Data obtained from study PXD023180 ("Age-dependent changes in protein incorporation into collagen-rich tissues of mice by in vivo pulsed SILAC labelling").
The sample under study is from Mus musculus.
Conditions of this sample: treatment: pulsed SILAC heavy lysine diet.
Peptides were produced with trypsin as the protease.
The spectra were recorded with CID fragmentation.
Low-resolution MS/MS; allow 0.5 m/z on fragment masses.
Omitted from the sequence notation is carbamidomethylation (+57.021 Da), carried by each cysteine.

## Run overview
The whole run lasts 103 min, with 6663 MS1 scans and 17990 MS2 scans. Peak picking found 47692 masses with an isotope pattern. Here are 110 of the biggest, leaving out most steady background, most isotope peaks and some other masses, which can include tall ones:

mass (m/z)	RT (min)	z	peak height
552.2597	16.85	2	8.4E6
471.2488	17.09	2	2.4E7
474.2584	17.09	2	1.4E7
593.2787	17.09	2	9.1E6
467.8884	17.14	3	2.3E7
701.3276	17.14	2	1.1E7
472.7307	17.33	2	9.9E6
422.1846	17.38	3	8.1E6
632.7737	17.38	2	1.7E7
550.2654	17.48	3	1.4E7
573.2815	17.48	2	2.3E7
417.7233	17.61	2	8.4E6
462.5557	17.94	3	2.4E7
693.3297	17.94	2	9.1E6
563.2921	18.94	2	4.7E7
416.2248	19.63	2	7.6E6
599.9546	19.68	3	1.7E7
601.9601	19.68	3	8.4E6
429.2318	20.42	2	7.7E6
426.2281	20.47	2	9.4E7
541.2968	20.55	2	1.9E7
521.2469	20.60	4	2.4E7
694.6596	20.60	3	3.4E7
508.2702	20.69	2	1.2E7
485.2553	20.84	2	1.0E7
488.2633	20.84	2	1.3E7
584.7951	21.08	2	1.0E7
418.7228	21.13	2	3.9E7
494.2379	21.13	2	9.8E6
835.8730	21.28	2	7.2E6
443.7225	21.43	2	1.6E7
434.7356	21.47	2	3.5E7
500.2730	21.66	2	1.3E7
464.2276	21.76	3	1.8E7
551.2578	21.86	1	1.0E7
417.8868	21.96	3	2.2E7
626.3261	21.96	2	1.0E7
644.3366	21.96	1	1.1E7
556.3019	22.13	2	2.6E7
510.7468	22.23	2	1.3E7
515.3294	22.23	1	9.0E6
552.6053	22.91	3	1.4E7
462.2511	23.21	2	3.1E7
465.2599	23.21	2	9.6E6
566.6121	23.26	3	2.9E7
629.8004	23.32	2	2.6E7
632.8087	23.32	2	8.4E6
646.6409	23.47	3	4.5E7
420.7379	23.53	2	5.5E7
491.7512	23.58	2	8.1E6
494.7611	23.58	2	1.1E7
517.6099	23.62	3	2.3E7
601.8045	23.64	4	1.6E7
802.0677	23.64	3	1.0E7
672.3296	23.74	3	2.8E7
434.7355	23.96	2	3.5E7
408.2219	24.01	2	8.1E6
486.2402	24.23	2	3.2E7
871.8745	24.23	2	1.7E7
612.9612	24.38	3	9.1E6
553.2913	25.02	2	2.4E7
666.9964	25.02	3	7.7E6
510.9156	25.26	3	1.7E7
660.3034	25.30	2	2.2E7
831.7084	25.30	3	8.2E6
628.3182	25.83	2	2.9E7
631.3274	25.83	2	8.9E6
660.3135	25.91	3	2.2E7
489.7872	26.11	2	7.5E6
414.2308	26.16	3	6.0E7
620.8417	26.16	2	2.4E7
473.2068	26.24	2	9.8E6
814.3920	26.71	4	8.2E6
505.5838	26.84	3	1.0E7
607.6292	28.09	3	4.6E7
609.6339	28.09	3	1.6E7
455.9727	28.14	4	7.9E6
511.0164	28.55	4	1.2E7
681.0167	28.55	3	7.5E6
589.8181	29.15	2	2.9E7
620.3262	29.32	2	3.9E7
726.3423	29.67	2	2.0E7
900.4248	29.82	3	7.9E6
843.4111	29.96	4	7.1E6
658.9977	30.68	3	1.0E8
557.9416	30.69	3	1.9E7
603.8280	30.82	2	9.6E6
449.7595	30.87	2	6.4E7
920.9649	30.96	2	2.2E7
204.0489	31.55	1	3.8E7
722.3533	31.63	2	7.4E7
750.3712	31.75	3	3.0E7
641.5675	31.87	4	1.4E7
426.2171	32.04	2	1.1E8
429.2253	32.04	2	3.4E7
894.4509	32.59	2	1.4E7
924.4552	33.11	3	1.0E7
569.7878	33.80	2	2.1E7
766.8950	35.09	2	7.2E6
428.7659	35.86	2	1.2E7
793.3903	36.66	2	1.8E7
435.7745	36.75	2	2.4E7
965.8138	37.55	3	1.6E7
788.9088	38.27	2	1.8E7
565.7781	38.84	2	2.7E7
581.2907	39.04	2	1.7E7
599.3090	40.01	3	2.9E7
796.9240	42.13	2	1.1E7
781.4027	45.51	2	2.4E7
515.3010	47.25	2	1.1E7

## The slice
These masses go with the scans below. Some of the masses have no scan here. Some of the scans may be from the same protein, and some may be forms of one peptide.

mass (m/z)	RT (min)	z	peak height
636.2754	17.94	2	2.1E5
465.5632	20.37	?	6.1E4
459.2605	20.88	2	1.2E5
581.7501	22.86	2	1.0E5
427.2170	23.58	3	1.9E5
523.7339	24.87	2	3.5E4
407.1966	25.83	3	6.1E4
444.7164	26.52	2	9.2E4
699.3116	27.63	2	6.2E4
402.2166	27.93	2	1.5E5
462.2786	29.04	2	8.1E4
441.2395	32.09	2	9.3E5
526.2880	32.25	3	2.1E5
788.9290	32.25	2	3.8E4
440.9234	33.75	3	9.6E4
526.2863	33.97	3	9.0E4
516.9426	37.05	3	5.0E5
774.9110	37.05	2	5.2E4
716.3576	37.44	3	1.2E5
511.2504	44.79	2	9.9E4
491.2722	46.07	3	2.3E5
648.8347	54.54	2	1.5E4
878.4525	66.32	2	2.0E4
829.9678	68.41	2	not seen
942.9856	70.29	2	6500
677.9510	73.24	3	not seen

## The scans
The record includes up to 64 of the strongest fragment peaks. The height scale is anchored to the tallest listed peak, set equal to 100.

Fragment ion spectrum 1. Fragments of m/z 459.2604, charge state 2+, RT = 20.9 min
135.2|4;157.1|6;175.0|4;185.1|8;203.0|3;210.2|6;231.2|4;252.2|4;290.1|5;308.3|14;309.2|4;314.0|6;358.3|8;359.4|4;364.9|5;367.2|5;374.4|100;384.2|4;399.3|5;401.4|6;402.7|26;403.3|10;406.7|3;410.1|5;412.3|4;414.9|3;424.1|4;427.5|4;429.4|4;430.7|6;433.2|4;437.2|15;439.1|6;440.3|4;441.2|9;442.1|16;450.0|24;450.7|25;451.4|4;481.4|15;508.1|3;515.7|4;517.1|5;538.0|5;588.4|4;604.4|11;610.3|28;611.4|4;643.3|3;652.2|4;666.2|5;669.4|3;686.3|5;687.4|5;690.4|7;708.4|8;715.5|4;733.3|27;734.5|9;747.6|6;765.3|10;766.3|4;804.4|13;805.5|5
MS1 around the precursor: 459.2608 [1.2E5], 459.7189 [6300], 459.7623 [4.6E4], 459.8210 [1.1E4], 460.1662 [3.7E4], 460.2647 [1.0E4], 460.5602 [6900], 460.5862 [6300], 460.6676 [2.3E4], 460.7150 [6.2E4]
Annotated peaks: 210.2 (y2), 290.1 (b3-H2O), 308.3 (b3), 374.4 (y7(2+)), 402.7 (y8(2+)), 437.2 (b4), 450.0 (precursor-H2O(2+)), 481.4 (y5), 610.3 (y6), 611.4 (y6+i), 690.4 (b7-H2O), 708.4 (b7), 765.3 (b8), 766.3 (b8+i), 804.4 (y8), 805.5 (y8+i)
Top hit: LGHEATVGK(+6) [99%]

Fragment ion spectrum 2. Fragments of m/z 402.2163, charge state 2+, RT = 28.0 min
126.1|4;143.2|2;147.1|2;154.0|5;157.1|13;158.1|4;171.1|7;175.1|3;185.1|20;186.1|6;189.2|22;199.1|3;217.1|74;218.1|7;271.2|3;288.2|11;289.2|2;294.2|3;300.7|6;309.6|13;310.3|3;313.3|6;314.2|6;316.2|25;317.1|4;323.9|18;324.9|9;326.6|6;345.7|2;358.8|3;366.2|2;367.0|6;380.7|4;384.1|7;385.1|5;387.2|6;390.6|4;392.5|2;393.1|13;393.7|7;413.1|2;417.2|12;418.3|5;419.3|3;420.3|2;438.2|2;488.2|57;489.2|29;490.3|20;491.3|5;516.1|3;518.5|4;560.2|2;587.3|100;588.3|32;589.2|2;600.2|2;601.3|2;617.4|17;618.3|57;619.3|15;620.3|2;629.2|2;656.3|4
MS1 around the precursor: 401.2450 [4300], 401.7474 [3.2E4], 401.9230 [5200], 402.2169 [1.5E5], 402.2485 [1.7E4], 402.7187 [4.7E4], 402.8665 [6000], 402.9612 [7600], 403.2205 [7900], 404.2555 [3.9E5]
Annotated peaks: 157.1 (y1-H2O), 175.1 (y1), 189.2 (a2), 199.1 (b2-H2O), 217.1 (b2), 271.2 (y2-NH3), 288.2 (y2 or a3), 316.2 (b3), 387.2 (b4), 393.1 (precursor-H2O(2+)), 417.2 (y3), 488.2 (y4), 587.3 (y5), 588.3 (y5+i), 601.3 (a6)
Top hit: SEVAELR [99%]

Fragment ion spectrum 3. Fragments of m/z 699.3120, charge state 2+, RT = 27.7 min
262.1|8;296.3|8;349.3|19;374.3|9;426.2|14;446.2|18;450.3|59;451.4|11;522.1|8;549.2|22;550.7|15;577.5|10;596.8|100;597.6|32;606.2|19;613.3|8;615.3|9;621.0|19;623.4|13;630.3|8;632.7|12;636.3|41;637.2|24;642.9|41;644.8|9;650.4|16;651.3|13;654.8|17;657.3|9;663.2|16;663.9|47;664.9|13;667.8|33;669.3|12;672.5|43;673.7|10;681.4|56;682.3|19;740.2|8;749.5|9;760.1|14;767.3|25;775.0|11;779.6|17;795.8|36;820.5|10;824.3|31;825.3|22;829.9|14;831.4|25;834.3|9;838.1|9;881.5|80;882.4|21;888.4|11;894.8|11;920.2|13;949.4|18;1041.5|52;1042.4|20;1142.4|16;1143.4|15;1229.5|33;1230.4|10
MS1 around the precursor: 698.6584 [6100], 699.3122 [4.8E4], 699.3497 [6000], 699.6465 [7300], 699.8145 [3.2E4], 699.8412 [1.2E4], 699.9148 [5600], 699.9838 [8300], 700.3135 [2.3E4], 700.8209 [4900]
Annotated peaks: 262.1 (y2), 349.3 (y3), 450.3 (y4), 451.4 (y4+i), 549.2 (y5), 613.3 (b7-H2O), 615.3 (y12(2+)), 636.3 (y6), 663.9 (y13(2+)), 767.3 (y7), 824.3 (y8), 831.4 (b9-H2O), 881.5 (y9), 882.4 (y9+i), 1041.5 (y10), 1042.4 (y10+i), 1142.4 (y11), 1229.5 (y12), 1230.4 (y12+i)
Top hit: APSTCGGMSVTSSR [99%]

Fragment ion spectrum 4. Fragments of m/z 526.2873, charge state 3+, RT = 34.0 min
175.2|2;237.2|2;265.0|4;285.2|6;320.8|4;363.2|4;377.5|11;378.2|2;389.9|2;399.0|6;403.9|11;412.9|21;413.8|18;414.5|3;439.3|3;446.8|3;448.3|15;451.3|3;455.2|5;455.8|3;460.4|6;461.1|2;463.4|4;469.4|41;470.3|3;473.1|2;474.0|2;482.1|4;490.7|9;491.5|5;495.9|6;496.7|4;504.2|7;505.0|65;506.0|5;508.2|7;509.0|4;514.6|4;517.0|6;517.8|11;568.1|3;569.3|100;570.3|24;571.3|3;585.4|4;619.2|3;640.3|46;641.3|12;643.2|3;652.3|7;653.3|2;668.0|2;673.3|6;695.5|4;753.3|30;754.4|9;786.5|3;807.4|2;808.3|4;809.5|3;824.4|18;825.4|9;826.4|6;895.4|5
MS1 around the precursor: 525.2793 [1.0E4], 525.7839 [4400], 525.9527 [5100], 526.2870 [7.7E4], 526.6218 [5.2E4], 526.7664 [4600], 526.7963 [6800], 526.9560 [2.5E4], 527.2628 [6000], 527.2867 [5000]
Annotated peaks: 377.5 (y7(2+) or b6(2+)), 403.9 (b7-H2O(2+) or y8-H2O(2+)), 412.9 (y8(2+) or b7(2+)), 463.4 (y9(2+)), 469.4 (b8(2+)), 505.0 (b9(2+)), 569.3 (y5), 570.3 (y5+i), 640.3 (y6), 641.3 (y6+i), 652.3 (b5), 653.3 (b5+i), 753.3 (b6 or y7), 824.4 (y8 or b7)
Top hit: M(ox)QK(+6)EITALAPSTMK(+6) [75%]; alternatively something unlisted [25%]

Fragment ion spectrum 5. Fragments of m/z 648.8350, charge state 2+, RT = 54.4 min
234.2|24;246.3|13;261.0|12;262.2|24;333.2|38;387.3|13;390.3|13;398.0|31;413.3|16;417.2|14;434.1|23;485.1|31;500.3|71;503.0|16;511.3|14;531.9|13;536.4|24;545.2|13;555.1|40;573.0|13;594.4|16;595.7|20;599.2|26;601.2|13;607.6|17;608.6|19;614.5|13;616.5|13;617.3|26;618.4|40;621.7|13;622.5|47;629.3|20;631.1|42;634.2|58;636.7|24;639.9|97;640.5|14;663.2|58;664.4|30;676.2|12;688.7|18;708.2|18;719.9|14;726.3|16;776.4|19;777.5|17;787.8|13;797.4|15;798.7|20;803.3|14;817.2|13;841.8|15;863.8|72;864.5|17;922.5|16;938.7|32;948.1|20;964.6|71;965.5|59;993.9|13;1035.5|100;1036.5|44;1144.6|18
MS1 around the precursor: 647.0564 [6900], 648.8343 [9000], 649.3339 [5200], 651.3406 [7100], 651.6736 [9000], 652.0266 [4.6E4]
Annotated peaks: 234.2 (a2), 262.2 (b2), 333.2 (b3), 413.3 (y3), 417.2 (b4-NH3), 434.1 (b4), 500.3 (y4), 617.3 (b6-NH3), 634.2 (b6), 639.9 (precursor-H2O(2+)), 663.2 (y5), 776.4 (y6), 797.4 (b7), 863.8 (y7), 964.6 (y8), 1035.5 (y9), 1036.5 (y9+i), 1144.6 (b10)
Top hit: NFATSLYSM(ox)IK(+6) [99%]

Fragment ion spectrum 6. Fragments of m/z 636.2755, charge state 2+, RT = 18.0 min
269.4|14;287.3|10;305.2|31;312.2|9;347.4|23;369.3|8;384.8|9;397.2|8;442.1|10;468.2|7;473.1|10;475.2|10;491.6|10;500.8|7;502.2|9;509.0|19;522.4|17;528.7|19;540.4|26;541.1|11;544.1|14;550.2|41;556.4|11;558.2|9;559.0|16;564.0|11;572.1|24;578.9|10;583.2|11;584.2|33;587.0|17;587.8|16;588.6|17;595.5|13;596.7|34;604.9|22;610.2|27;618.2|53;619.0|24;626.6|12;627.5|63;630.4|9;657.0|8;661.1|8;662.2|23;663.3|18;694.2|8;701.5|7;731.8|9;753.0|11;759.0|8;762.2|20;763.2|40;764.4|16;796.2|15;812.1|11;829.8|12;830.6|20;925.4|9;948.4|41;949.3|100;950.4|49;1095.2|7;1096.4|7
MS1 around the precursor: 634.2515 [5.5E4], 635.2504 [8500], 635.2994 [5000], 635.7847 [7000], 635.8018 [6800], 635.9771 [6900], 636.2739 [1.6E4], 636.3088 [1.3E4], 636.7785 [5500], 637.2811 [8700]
Annotated peaks: -
Top hit: unknown

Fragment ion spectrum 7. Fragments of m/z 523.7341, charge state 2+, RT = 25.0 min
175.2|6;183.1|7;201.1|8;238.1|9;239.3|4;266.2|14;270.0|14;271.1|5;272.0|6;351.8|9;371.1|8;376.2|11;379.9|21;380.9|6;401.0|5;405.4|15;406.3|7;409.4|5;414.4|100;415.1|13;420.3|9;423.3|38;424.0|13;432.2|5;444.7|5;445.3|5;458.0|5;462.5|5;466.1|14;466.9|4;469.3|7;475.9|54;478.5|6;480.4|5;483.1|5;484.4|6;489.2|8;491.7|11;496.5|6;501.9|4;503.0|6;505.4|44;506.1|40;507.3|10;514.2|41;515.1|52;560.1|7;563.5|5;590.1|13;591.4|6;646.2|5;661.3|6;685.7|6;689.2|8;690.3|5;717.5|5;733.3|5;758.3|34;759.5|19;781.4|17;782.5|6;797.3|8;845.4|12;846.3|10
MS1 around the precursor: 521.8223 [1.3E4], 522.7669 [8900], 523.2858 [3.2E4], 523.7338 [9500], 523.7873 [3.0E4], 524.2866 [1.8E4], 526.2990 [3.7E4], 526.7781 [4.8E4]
Annotated peaks: 201.1 (a2), 445.3 (y3), 469.3 (b4-H2O), 515.1 (precursor-H2O(2+)), 560.1 (y4), 689.2 (y5)
Top hit: EVEEDEYK(+6) [40%]; alternatively something unlisted [60%]

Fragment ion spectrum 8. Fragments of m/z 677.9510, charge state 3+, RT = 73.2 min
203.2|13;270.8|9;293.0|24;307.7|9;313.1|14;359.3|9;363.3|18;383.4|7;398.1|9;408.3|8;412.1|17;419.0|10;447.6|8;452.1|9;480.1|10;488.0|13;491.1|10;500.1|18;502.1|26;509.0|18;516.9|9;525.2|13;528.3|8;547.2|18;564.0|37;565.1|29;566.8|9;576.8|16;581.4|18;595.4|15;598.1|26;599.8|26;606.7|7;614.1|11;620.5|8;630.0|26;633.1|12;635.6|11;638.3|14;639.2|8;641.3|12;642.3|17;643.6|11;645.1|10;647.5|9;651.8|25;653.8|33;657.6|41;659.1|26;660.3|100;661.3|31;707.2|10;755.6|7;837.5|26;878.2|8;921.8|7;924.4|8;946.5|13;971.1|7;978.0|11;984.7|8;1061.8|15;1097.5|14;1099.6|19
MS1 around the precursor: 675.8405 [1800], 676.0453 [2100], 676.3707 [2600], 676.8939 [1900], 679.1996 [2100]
Annotated peaks: -
Top hit: unidentified

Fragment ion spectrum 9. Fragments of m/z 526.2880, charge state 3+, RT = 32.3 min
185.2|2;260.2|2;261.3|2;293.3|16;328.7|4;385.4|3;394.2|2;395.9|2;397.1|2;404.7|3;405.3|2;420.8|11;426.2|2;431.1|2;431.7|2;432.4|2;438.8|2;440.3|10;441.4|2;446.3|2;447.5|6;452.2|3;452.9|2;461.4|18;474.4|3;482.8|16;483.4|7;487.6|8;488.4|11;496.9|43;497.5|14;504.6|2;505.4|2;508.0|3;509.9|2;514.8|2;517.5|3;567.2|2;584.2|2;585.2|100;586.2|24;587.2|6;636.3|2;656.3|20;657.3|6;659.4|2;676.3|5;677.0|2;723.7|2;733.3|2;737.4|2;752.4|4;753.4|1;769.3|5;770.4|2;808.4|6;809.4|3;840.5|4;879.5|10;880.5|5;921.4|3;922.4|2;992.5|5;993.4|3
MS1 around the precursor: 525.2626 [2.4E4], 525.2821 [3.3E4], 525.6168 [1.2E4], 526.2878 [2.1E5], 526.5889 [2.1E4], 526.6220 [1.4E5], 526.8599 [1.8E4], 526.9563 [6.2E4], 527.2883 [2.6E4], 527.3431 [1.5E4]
Annotated peaks: 293.3 (y5(2+)), 328.7 (y6(2+)), 385.4 (y7(2+)), 404.7 (b7(2+)), 420.8 (y8(2+)), 440.3 (y12(3+)), 452.2 (b8-H2O(2+)), 461.4 (b8(2+)), 482.8 (y13(3+)), 487.6 (b9-H2O(2+)), 496.9 (b9(2+)), 585.2 (y5), 586.2 (y5+i), 636.3 (b5), 656.3 (y6), 657.3 (y6+i), 737.4 (b6), 752.4 (y7-NH3), 753.4 (y7-NH3+i), 769.3 (y7), 770.4 (y7+i), 808.4 (b7), 809.4 (b7+i), 840.5 (y8), 921.4 (b8), 992.5 (b9), 993.4 (b9+i)
Top hit: MQK(+6)EITALAPSTM(ox)K(+6) [85%]; alternatively MQK(+6)EITALAP(ox)STMK(+6) [10%]
Same sequence; the site is what is uncertain.

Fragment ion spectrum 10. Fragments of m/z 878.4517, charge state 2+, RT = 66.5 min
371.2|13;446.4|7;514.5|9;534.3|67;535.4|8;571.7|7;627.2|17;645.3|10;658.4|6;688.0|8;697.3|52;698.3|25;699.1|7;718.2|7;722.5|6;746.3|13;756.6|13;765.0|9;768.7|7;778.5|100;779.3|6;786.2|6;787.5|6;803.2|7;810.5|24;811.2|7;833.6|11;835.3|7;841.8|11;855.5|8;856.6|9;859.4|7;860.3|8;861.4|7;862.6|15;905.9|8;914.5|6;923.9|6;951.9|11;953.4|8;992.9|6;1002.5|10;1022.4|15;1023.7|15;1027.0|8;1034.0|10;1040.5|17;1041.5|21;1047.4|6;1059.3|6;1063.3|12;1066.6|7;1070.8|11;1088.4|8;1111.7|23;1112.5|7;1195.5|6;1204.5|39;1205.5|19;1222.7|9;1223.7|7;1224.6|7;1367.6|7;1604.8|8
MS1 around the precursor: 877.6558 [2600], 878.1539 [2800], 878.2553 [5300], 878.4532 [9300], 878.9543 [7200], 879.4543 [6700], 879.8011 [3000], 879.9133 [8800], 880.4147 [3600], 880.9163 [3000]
Annotated peaks: 371.2 (y3), 514.5 (b5-H2O), 534.3 (y4), 535.4 (y4+i), 627.2 (b6-H2O), 645.3 (b6), 697.3 (y5), 778.5 (y13(2+)), 810.5 (y6), 1022.4 (y8-H2O), 1040.5 (y8), 1041.5 (b10-H2O), 1111.7 (y9), 1204.5 (b11-H2O), 1205.5 (b11-H2O+i), 1222.7 (b11), 1223.7 (b11+i), 1224.6 (y10), 1367.6 (b12-H2O)
Top hit: SIPAYLAETLYYAM(ox)K(+6) [99%]

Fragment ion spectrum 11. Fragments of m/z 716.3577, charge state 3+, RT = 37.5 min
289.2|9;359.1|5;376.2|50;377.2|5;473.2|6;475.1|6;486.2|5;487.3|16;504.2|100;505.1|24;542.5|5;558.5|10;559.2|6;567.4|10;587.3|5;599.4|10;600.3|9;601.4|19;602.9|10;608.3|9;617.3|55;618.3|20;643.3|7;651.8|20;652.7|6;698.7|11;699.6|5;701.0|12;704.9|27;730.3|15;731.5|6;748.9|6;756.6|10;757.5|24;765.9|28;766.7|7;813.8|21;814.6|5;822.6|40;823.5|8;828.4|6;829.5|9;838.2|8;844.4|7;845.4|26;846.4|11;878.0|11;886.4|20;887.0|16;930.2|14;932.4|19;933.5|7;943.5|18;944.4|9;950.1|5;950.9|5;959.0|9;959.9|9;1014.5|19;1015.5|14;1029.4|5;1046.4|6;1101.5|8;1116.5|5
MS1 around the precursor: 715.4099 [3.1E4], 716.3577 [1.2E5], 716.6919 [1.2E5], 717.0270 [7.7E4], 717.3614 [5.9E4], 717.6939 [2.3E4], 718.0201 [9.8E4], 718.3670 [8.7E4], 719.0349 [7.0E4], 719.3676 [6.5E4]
Annotated peaks: 289.2 (y2), 359.1 (y3-NH3), 376.2 (y3), 377.2 (y3+i), 473.2 (b4), 486.2 (y4-H2O), 504.2 (y4), 505.1 (y4+i), 567.4 (y10(2+)), 587.3 (b5), 599.4 (b11-H2O(2+) or y5-H2O), 602.9 (y11(2+)), 608.3 (b11(2+)), 617.3 (y5), 618.3 (y5+i), 651.8 (b12(2+)), 730.3 (y6), 765.9 (b14(2+)), 822.6 (b15(2+)), 828.4 (y7-NH3), 838.2 (y15(2+)), 844.4 (b7), 845.4 (y7), 846.4 (y7+i), 886.4 (b16(2+)), 930.2 (b17(2+)), 932.4 (y8), 933.5 (y8+i), 943.5 (b8), 944.4 (b8+i), 950.1 (y17-H2O(2+)), 959.0 (y17(2+)), 1014.5 (b9), 1015.5 (b9+i), 1046.4 (y9), 1101.5 (b10)
Top hit: TEELNKEVASNSDLIQSNR [99%]

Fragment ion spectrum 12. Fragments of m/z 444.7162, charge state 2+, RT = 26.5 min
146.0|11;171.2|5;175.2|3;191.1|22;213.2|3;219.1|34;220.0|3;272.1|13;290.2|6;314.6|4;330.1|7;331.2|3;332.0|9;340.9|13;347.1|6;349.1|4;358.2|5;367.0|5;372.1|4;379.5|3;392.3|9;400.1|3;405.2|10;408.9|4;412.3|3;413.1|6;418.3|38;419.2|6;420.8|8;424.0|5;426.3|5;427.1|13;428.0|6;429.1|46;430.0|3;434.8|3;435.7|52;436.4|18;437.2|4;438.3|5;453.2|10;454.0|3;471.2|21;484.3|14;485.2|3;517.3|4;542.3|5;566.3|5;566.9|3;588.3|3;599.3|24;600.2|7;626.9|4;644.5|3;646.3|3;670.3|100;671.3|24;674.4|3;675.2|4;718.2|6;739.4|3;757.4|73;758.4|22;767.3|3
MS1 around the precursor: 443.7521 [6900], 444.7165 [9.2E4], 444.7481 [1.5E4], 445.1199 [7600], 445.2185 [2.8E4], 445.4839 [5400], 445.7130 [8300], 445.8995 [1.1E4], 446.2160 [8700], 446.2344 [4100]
Annotated peaks: 191.1 (a2), 219.1 (b2), 272.1 (b3-H2O), 290.2 (b3), 405.2 (b4), 435.7 (precursor-H2O(2+)), 484.3 (y4), 485.2 (y4+i), 599.3 (y5), 600.2 (y5+i), 670.3 (y6), 671.3 (y6+i), 718.2 (b7-H2O), 739.4 (y7-H2O), 757.4 (y7), 758.4 (y7+i)
Top hit: MSADAM(ox)LK(+6) [99%]

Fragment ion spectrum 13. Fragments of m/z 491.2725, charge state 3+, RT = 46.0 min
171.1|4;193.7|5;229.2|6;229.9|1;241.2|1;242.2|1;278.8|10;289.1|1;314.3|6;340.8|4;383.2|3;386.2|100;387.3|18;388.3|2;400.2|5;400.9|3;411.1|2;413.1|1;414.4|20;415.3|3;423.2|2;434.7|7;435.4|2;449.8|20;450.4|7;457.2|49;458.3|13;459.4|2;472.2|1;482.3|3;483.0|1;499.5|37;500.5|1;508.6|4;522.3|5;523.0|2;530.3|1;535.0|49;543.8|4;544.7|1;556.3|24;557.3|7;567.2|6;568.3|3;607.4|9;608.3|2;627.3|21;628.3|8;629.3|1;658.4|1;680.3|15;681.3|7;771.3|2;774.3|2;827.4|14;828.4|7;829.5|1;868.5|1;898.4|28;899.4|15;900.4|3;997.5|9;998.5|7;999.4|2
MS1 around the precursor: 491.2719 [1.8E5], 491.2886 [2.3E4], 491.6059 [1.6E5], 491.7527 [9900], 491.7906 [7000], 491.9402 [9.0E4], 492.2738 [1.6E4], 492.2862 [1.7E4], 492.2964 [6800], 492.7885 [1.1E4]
Annotated peaks: 193.7 (y3(2+)), 229.2 (y4(2+)), 278.8 (y5(2+)), 314.3 (y6(2+)), 340.8 (b6-H2O(2+)), 386.2 (y3), 387.3 (y3+i), 411.1 (b4-H2O), 414.4 (b7-H2O(2+)), 449.8 (b8-H2O(2+)), 457.2 (y4), 458.3 (y4+i), 499.5 (b9-H2O(2+)), 508.6 (b9(2+)), 522.3 (y9(2+)), 535.0 (b10-H2O(2+)), 543.8 (b10(2+)), 556.3 (y5), 557.3 (y5+i), 567.2 (b5-H2O), 607.4 (y11(2+)), 627.3 (y6), 628.3 (y6+i), 680.3 (b6-H2O), 681.3 (b6-H2O+i), 827.4 (b7-H2O), 828.4 (b7-H2O+i), 898.4 (b8-H2O), 899.4 (b8-H2O+i), 997.5 (b9-H2O), 998.5 (b9-H2O+i)
Top hit: EEGIRLFAVAPNR [99%]

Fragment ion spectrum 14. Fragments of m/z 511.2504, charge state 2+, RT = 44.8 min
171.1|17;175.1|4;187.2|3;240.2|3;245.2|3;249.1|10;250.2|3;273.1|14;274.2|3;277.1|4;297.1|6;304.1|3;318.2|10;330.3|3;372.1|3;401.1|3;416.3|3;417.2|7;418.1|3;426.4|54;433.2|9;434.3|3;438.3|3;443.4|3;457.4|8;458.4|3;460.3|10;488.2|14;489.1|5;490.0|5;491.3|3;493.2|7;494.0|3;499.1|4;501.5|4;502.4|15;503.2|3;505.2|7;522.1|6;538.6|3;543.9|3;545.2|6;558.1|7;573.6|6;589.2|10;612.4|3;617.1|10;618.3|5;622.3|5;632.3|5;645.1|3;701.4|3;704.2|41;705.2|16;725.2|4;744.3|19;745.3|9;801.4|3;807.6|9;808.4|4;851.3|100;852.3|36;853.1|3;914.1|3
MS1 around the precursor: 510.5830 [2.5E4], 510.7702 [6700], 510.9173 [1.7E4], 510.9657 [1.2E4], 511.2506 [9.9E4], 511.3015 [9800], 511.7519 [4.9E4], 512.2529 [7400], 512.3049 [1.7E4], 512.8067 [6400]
Annotated peaks: 171.1 (b2), 240.2 (y2), 297.1 (y3), 318.2 (b3), 426.4 (y7(2+)), 433.2 (b4), 434.3 (b4+i), 460.3 (y4), 502.4 (precursor-H2O(2+)), 589.2 (y5), 704.2 (y6), 705.2 (y6+i), 725.2 (b6), 851.3 (y7), 852.3 (y7+i)
Top hit: GLFDEYGSK(+6) [99%]

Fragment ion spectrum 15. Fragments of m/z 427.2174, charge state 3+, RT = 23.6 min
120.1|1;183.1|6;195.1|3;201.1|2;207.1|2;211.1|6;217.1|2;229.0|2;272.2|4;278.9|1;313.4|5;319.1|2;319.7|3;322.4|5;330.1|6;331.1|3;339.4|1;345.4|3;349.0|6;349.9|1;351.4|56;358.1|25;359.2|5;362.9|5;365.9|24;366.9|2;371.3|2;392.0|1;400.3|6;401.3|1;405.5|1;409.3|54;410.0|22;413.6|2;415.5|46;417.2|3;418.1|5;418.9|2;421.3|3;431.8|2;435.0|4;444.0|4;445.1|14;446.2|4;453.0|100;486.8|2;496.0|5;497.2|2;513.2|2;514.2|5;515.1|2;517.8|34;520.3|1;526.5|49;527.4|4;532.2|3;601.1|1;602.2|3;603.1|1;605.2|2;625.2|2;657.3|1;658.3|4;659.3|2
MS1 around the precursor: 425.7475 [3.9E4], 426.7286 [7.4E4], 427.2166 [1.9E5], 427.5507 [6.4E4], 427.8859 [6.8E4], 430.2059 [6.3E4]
Annotated peaks: 211.1 (b2-H2O), 229.0 (b2), 272.2 (y2), 322.4 (y5(2+)), 351.4 (y9(3+)), 358.1 (b3-H2O), 359.2 (b3-H2O+i), 365.9 (y6(2+)), 400.3 (y3), 401.3 (y3+i), 409.3 (y7(2+)), 445.1 (b4-H2O), 446.2 (b4-H2O+i), 453.0 (y8(2+)), 526.5 (y9(2+))
Top hit: EVFSSSSRQPR [98%]

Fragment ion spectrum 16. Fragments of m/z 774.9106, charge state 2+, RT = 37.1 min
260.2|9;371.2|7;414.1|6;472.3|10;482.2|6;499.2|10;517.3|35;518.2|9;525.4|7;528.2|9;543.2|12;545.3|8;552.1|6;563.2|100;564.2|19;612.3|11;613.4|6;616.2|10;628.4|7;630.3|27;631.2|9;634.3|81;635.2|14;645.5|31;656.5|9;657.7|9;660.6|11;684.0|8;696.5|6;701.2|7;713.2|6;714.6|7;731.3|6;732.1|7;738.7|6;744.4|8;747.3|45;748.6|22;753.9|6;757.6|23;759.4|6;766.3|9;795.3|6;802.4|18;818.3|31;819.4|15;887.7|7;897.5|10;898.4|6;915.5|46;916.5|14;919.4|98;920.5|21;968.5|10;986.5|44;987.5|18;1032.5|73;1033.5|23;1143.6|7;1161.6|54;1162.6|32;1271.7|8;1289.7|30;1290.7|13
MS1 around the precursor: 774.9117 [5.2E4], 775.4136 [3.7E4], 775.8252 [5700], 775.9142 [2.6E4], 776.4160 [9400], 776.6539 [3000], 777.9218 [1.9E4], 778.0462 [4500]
Annotated peaks: 260.2 (b2 or y2-H2O), 371.2 (b3-NH3), 499.2 (b4-H2O), 517.3 (b4), 518.2 (b4+i), 545.3 (y5-H2O), 563.2 (y5), 564.2 (y5+i), 612.3 (b5-H2O), 616.2 (y6-H2O), 630.3 (b5), 631.2 (b5+i), 634.3 (y6), 635.2 (y6+i), 645.5 (y12(2+)), 713.2 (b6-H2O), 731.3 (b6), 747.3 (y7), 802.4 (b7), 818.3 (y8), 819.4 (y8+i), 897.5 (b8-H2O), 915.5 (b8), 916.5 (b8+i), 919.4 (y9), 920.5 (y9+i), 968.5 (b9-H2O), 986.5 (b9), 987.5 (b9+i), 1032.5 (y10), 1033.5 (y10+i), 1143.6 (y11-H2O), 1161.6 (y11), 1162.6 (y11+i), 1271.7 (b12), 1289.7 (y12), 1290.7 (y12+i)
Top hit: MQKEITALAPSTMK [99%]

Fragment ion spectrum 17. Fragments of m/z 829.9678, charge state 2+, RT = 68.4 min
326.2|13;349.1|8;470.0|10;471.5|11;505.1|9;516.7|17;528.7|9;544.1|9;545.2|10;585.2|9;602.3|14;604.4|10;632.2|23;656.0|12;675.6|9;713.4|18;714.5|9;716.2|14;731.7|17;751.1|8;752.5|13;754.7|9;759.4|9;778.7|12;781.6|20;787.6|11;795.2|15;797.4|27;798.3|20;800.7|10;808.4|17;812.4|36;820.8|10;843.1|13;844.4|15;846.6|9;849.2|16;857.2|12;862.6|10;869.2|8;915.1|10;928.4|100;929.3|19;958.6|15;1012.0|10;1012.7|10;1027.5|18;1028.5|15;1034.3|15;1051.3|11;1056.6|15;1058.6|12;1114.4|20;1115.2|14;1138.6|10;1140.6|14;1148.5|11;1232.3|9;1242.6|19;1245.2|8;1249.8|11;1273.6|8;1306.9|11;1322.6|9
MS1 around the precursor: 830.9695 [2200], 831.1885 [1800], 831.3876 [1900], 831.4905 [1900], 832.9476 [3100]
Annotated peaks: 545.2 (b5), 604.4 (a6), 632.2 (b6), 713.4 (b7-H2O), 714.5 (b7-H2O+i), 797.4 (y7), 820.8 (precursor-H2O(2+)), 844.4 (b8-H2O), 928.4 (y8), 929.3 (y8+i), 1027.5 (y9), 1028.5 (y9+i), 1242.6 (y11)
Top hit: GIFVQSVMPYLVATK(+6) [85%]; alternatively something unlisted [15%]

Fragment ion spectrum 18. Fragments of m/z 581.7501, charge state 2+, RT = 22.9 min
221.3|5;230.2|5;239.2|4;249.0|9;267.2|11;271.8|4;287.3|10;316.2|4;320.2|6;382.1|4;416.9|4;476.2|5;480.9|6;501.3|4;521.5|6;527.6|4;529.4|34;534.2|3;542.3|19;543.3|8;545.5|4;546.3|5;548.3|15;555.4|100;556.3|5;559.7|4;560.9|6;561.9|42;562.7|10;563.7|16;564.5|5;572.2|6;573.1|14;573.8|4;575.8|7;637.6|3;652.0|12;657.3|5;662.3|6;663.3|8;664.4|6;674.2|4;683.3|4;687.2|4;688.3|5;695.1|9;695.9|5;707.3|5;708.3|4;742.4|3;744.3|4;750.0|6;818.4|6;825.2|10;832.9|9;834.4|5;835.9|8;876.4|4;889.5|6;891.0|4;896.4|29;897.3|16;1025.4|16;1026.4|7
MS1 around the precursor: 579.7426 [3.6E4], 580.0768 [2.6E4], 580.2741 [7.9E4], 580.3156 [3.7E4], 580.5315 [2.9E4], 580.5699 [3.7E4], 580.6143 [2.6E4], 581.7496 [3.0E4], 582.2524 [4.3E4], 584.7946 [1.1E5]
Annotated peaks: 239.2 (a2), 249.0 (b2-H2O), 267.2 (b2), 316.2 (y2), 320.2 (b3-H2O), 476.2 (y3), 501.3 (b4), 573.1 (precursor-H2O(2+)), 662.3 (y5), 687.2 (b6), 825.2 (y6), 896.4 (y7), 897.3 (y7+i), 1025.4 (y8), 1026.4 (y8+i)
Top hit: HEAYGECYK(+6) [99%]

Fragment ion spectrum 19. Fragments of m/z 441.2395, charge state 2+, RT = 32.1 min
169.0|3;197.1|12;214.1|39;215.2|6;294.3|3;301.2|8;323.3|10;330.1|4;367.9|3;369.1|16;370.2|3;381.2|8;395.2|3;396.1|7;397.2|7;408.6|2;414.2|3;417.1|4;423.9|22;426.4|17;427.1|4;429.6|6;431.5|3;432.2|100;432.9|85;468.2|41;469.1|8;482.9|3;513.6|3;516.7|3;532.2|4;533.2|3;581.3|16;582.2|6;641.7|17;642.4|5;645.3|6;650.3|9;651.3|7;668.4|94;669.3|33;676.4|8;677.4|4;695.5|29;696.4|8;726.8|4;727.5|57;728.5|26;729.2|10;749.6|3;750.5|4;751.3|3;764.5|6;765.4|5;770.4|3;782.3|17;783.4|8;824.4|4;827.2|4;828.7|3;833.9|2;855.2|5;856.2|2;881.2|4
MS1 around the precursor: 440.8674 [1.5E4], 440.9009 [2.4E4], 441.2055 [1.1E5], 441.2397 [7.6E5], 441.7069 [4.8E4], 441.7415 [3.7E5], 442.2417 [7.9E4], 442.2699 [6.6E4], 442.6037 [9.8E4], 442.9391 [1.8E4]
Annotated peaks: 197.1 (b2-NH3), 214.1 (b2), 301.2 (b3), 381.2 (y3), 397.2 (b4-NH3), 414.2 (b4), 432.2 (precursor-H2O(2+)), 468.2 (y4), 469.1 (y4+i), 581.3 (y5), 582.2 (y5+i), 650.3 (y6-H2O), 668.4 (y6), 669.3 (y6+i), 782.3 (y7), 783.4 (y7+i)
Top hit: VNSLSSFK [99%]

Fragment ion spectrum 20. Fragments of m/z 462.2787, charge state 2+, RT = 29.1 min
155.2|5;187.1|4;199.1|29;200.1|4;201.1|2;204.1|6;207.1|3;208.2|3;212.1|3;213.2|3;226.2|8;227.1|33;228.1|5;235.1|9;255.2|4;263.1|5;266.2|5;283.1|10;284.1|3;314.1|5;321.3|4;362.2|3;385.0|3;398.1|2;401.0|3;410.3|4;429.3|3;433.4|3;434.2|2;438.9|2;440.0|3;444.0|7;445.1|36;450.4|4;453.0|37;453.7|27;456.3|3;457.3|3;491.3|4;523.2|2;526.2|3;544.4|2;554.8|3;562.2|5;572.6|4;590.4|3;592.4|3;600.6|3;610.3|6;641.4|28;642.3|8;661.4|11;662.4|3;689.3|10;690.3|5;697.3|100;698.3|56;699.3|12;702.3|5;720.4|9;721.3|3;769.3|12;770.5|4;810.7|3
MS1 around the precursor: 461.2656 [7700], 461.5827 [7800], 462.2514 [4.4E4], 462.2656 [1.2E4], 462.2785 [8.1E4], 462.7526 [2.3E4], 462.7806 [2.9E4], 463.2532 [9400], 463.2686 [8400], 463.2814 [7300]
Annotated peaks: 199.1 (a2), 227.1 (b2), 314.1 (b3), 410.3 (y3), 453.0 (precursor-H2O(2+)), 523.2 (y4), 610.3 (y5), 697.3 (y6), 698.3 (y6+i)
Top hit: IISSIEQK(+6) [95%]

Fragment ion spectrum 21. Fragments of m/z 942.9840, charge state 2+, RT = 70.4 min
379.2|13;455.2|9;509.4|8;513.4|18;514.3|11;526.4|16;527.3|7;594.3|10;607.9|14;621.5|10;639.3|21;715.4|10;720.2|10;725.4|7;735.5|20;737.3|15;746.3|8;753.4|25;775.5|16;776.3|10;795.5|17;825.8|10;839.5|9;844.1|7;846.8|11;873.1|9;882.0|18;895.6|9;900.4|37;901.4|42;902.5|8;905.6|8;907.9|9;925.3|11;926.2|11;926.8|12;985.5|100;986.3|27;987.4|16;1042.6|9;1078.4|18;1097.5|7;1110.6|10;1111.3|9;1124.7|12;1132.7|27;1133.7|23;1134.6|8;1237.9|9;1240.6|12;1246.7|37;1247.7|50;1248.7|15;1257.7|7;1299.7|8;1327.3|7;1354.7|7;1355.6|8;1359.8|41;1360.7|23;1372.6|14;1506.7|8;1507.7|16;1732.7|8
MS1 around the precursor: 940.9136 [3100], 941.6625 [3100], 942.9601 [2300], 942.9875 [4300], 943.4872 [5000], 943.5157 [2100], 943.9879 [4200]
Annotated peaks: 379.2 (b3), 509.4 (b4-NH3), 513.4 (y4), 526.4 (b4), 527.3 (b4+i), 594.3 (y5-H2O), 621.5 (b5-H2O), 639.3 (b5), 725.4 (a6), 735.5 (b6-H2O), 753.4 (b6), 775.5 (y6), 900.4 (b7), 985.5 (y8), 986.3 (y8+i), 1110.6 (b9), 1132.7 (y9), 1133.7 (y9+i), 1246.7 (y10), 1354.7 (b11-H2O), 1355.6 (b11-NH3), 1359.8 (y11), 1360.7 (y11+i), 1372.6 (b11), 1506.7 (y12), 1732.7 (b14)
Top hit: YSQFINFPIYVWSSK(+6) [99%]

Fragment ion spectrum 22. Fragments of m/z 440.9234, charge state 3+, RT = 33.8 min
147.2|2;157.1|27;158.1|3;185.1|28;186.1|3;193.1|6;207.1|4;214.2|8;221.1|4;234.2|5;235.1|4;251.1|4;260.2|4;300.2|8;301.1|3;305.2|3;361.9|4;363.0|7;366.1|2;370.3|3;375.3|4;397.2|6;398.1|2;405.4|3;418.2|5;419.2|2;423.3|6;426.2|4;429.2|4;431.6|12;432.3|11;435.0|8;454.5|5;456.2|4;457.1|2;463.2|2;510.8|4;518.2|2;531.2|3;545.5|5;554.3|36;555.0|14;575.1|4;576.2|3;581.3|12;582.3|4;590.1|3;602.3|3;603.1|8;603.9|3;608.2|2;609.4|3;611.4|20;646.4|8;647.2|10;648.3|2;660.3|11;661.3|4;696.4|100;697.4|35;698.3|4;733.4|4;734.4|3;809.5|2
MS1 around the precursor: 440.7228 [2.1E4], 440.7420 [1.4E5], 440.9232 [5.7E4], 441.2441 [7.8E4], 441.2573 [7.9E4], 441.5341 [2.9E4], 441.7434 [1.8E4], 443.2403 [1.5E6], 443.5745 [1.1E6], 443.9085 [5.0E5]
Annotated peaks: 214.2 (b2), 554.3 (y10(2+)), 611.4 (y11(2+))
Top hit: VNSLSSFK(+6)EAVK(+6) [99%]

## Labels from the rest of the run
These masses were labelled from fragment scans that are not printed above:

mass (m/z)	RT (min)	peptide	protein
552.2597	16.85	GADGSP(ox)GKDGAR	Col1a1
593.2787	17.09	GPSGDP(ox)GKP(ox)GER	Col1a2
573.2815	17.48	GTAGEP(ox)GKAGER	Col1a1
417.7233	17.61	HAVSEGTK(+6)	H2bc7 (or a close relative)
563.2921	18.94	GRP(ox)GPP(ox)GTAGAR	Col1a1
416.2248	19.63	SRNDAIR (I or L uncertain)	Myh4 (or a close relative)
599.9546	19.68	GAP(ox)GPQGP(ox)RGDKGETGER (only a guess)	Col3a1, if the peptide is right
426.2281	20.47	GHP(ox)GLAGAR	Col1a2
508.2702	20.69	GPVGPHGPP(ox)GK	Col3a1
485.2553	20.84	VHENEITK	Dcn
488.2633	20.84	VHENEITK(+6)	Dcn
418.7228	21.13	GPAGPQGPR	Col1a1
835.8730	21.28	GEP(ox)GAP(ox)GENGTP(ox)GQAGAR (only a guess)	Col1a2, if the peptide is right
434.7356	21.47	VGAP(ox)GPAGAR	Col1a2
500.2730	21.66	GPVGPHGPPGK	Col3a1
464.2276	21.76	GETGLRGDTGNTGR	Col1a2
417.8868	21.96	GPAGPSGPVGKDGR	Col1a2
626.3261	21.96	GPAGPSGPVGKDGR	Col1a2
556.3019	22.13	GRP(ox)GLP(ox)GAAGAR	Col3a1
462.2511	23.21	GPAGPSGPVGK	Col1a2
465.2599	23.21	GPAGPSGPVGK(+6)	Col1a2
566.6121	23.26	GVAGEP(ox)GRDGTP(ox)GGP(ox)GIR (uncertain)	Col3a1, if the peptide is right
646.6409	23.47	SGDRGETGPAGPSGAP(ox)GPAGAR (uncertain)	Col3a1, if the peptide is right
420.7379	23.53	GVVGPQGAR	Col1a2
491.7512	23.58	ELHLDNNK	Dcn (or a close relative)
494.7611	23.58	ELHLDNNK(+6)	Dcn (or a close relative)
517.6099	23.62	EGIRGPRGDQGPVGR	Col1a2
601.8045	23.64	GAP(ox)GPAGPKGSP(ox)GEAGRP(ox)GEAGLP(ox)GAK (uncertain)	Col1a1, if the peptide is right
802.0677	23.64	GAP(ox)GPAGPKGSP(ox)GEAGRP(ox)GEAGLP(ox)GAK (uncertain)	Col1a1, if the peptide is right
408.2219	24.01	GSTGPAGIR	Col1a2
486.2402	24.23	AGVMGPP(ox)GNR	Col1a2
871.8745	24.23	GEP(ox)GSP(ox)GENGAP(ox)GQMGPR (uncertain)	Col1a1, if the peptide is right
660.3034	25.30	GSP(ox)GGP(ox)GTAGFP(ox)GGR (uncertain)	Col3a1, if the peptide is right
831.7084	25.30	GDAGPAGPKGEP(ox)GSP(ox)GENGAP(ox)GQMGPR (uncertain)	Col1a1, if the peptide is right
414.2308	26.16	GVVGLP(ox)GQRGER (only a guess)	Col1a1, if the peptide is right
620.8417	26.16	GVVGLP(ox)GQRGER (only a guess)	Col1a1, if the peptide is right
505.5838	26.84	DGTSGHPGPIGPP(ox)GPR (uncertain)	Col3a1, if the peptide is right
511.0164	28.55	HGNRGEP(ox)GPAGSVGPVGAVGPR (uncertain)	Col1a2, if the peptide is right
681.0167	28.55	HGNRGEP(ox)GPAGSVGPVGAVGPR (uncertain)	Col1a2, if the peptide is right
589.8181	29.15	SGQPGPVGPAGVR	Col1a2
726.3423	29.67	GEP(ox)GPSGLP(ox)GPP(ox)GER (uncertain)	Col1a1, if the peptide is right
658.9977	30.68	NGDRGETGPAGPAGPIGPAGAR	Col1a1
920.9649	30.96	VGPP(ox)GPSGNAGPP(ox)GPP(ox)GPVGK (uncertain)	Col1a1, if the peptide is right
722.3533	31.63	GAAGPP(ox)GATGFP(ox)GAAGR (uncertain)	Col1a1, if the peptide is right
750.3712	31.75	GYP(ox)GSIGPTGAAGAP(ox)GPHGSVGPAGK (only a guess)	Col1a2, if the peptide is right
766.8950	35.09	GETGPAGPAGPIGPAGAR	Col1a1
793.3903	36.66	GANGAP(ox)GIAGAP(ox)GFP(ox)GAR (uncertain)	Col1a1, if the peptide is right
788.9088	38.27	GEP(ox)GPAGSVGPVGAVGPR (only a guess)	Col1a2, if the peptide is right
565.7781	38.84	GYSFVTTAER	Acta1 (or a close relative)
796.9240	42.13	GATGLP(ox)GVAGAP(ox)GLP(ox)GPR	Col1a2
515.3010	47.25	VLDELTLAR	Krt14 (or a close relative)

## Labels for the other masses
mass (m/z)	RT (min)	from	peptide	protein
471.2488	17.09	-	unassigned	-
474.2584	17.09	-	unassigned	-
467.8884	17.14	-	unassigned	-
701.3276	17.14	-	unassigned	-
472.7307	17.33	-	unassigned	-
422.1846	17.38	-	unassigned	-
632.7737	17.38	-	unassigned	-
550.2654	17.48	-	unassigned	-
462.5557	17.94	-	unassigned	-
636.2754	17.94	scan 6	unassigned	-
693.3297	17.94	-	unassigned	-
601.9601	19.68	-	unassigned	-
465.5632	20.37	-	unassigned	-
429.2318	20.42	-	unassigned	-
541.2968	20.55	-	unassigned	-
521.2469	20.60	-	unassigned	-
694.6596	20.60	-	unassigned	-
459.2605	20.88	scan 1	LGHEATVGK(+6)	Acly
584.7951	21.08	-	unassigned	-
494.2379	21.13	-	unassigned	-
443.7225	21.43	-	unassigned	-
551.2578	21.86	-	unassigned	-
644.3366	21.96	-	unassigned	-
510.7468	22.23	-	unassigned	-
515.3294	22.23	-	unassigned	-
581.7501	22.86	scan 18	HEAYGECYK(+6)	Col6a2
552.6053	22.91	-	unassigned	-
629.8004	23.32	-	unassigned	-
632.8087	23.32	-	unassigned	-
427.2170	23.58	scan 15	EVFSSSSRQPR	Krt16 (or a close relative)
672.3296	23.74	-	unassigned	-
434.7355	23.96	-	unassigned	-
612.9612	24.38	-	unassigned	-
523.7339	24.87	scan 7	EVEEDEYK(+6) (only a guess)	Hsp90b1, if the peptide is right
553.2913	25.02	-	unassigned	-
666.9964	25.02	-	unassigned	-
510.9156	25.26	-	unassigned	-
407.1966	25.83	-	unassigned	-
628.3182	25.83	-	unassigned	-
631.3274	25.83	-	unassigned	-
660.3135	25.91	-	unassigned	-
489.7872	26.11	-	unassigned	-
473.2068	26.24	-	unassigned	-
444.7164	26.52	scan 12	MSADAM(ox)LK(+6)	Tnni2
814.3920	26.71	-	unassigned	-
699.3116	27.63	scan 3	APSTCGGMSVTSSR	Krt16 (or a close relative)
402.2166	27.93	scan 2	SEVAELR	Krt16 (or a close relative)
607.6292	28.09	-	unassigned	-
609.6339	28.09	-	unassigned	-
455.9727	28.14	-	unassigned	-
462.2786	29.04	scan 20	IISSIEQK(+6)	Ywhae
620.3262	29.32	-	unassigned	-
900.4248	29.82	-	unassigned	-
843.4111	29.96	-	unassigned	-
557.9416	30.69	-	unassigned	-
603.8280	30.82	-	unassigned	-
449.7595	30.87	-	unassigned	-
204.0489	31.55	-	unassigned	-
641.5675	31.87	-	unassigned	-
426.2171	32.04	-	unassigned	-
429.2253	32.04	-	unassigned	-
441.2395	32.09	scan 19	VNSLSSFK	Col6a2
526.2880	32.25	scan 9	MQK(+6)EITALAPSTM(ox)K(+6) (site uncertain)	Acta1 (or a close relative)
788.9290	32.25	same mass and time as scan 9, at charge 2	MQK(+6)EITALAPSTM(ox)K(+6) (site uncertain)	Acta1 (or a close relative)
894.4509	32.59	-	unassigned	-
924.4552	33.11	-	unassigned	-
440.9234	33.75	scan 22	VNSLSSFK(+6)EAVK(+6)	Col6a2
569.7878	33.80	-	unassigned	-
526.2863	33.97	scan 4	M(ox)QK(+6)EITALAPSTMK(+6) (uncertain)	Acta1 (or a close relative), if the peptide is right
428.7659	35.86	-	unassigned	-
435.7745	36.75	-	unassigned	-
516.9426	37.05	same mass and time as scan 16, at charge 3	MQKEITALAPSTMK	Acta1 (or a close relative)
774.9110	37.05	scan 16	MQKEITALAPSTMK	Acta1 (or a close relative)
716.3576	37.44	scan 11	TEELNKEVASNSDLIQSNR	Krt16 (or a close relative)
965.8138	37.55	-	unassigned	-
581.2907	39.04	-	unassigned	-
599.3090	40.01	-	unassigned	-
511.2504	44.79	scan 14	GLFDEYGSK(+6)	Hsp90b1
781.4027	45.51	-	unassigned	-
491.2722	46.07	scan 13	EEGIRLFAVAPNR	Col6a2
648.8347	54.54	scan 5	NFATSLYSM(ox)IK(+6)	Anxa5
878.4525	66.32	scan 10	SIPAYLAETLYYAM(ox)K(+6)	Anxa5
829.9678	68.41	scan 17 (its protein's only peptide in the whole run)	GIFVQSVMPYLVATK(+6)	Hsd17b12 (rests on one peptide)
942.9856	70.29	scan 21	YSQFINFPIYVWSSK(+6)	Hsp90b1
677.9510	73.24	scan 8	unassigned	-

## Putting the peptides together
- Scans 2, 3, 11 and 15: 4 peptides of Keratin, type I cytoskeletal 16 (Krt16, Q9Z2K1). These scans cover residues 38-51, 308-333 and 438-448 of its 469 residues.
- Scans 5 and 10: 2 peptides of Annexin A5 (Anxa5, P48036). These scans cover residues 244-258 and 289-299 of its 319 residues.
- Scans 13, 18, 19 and 22: 4 peptides of Collagen alpha-2(VI) chain (Col6a2, Q02788). These scans cover residues 197-209, 255-263 and 696-707 of its 1034 residues.
- Scans 14 and 21: 2 peptides of Endoplasmin (Hsp90b1, P08113). These scans cover residues 271-285 and 396-404 of its 802 residues. Scan 7 may belong here too.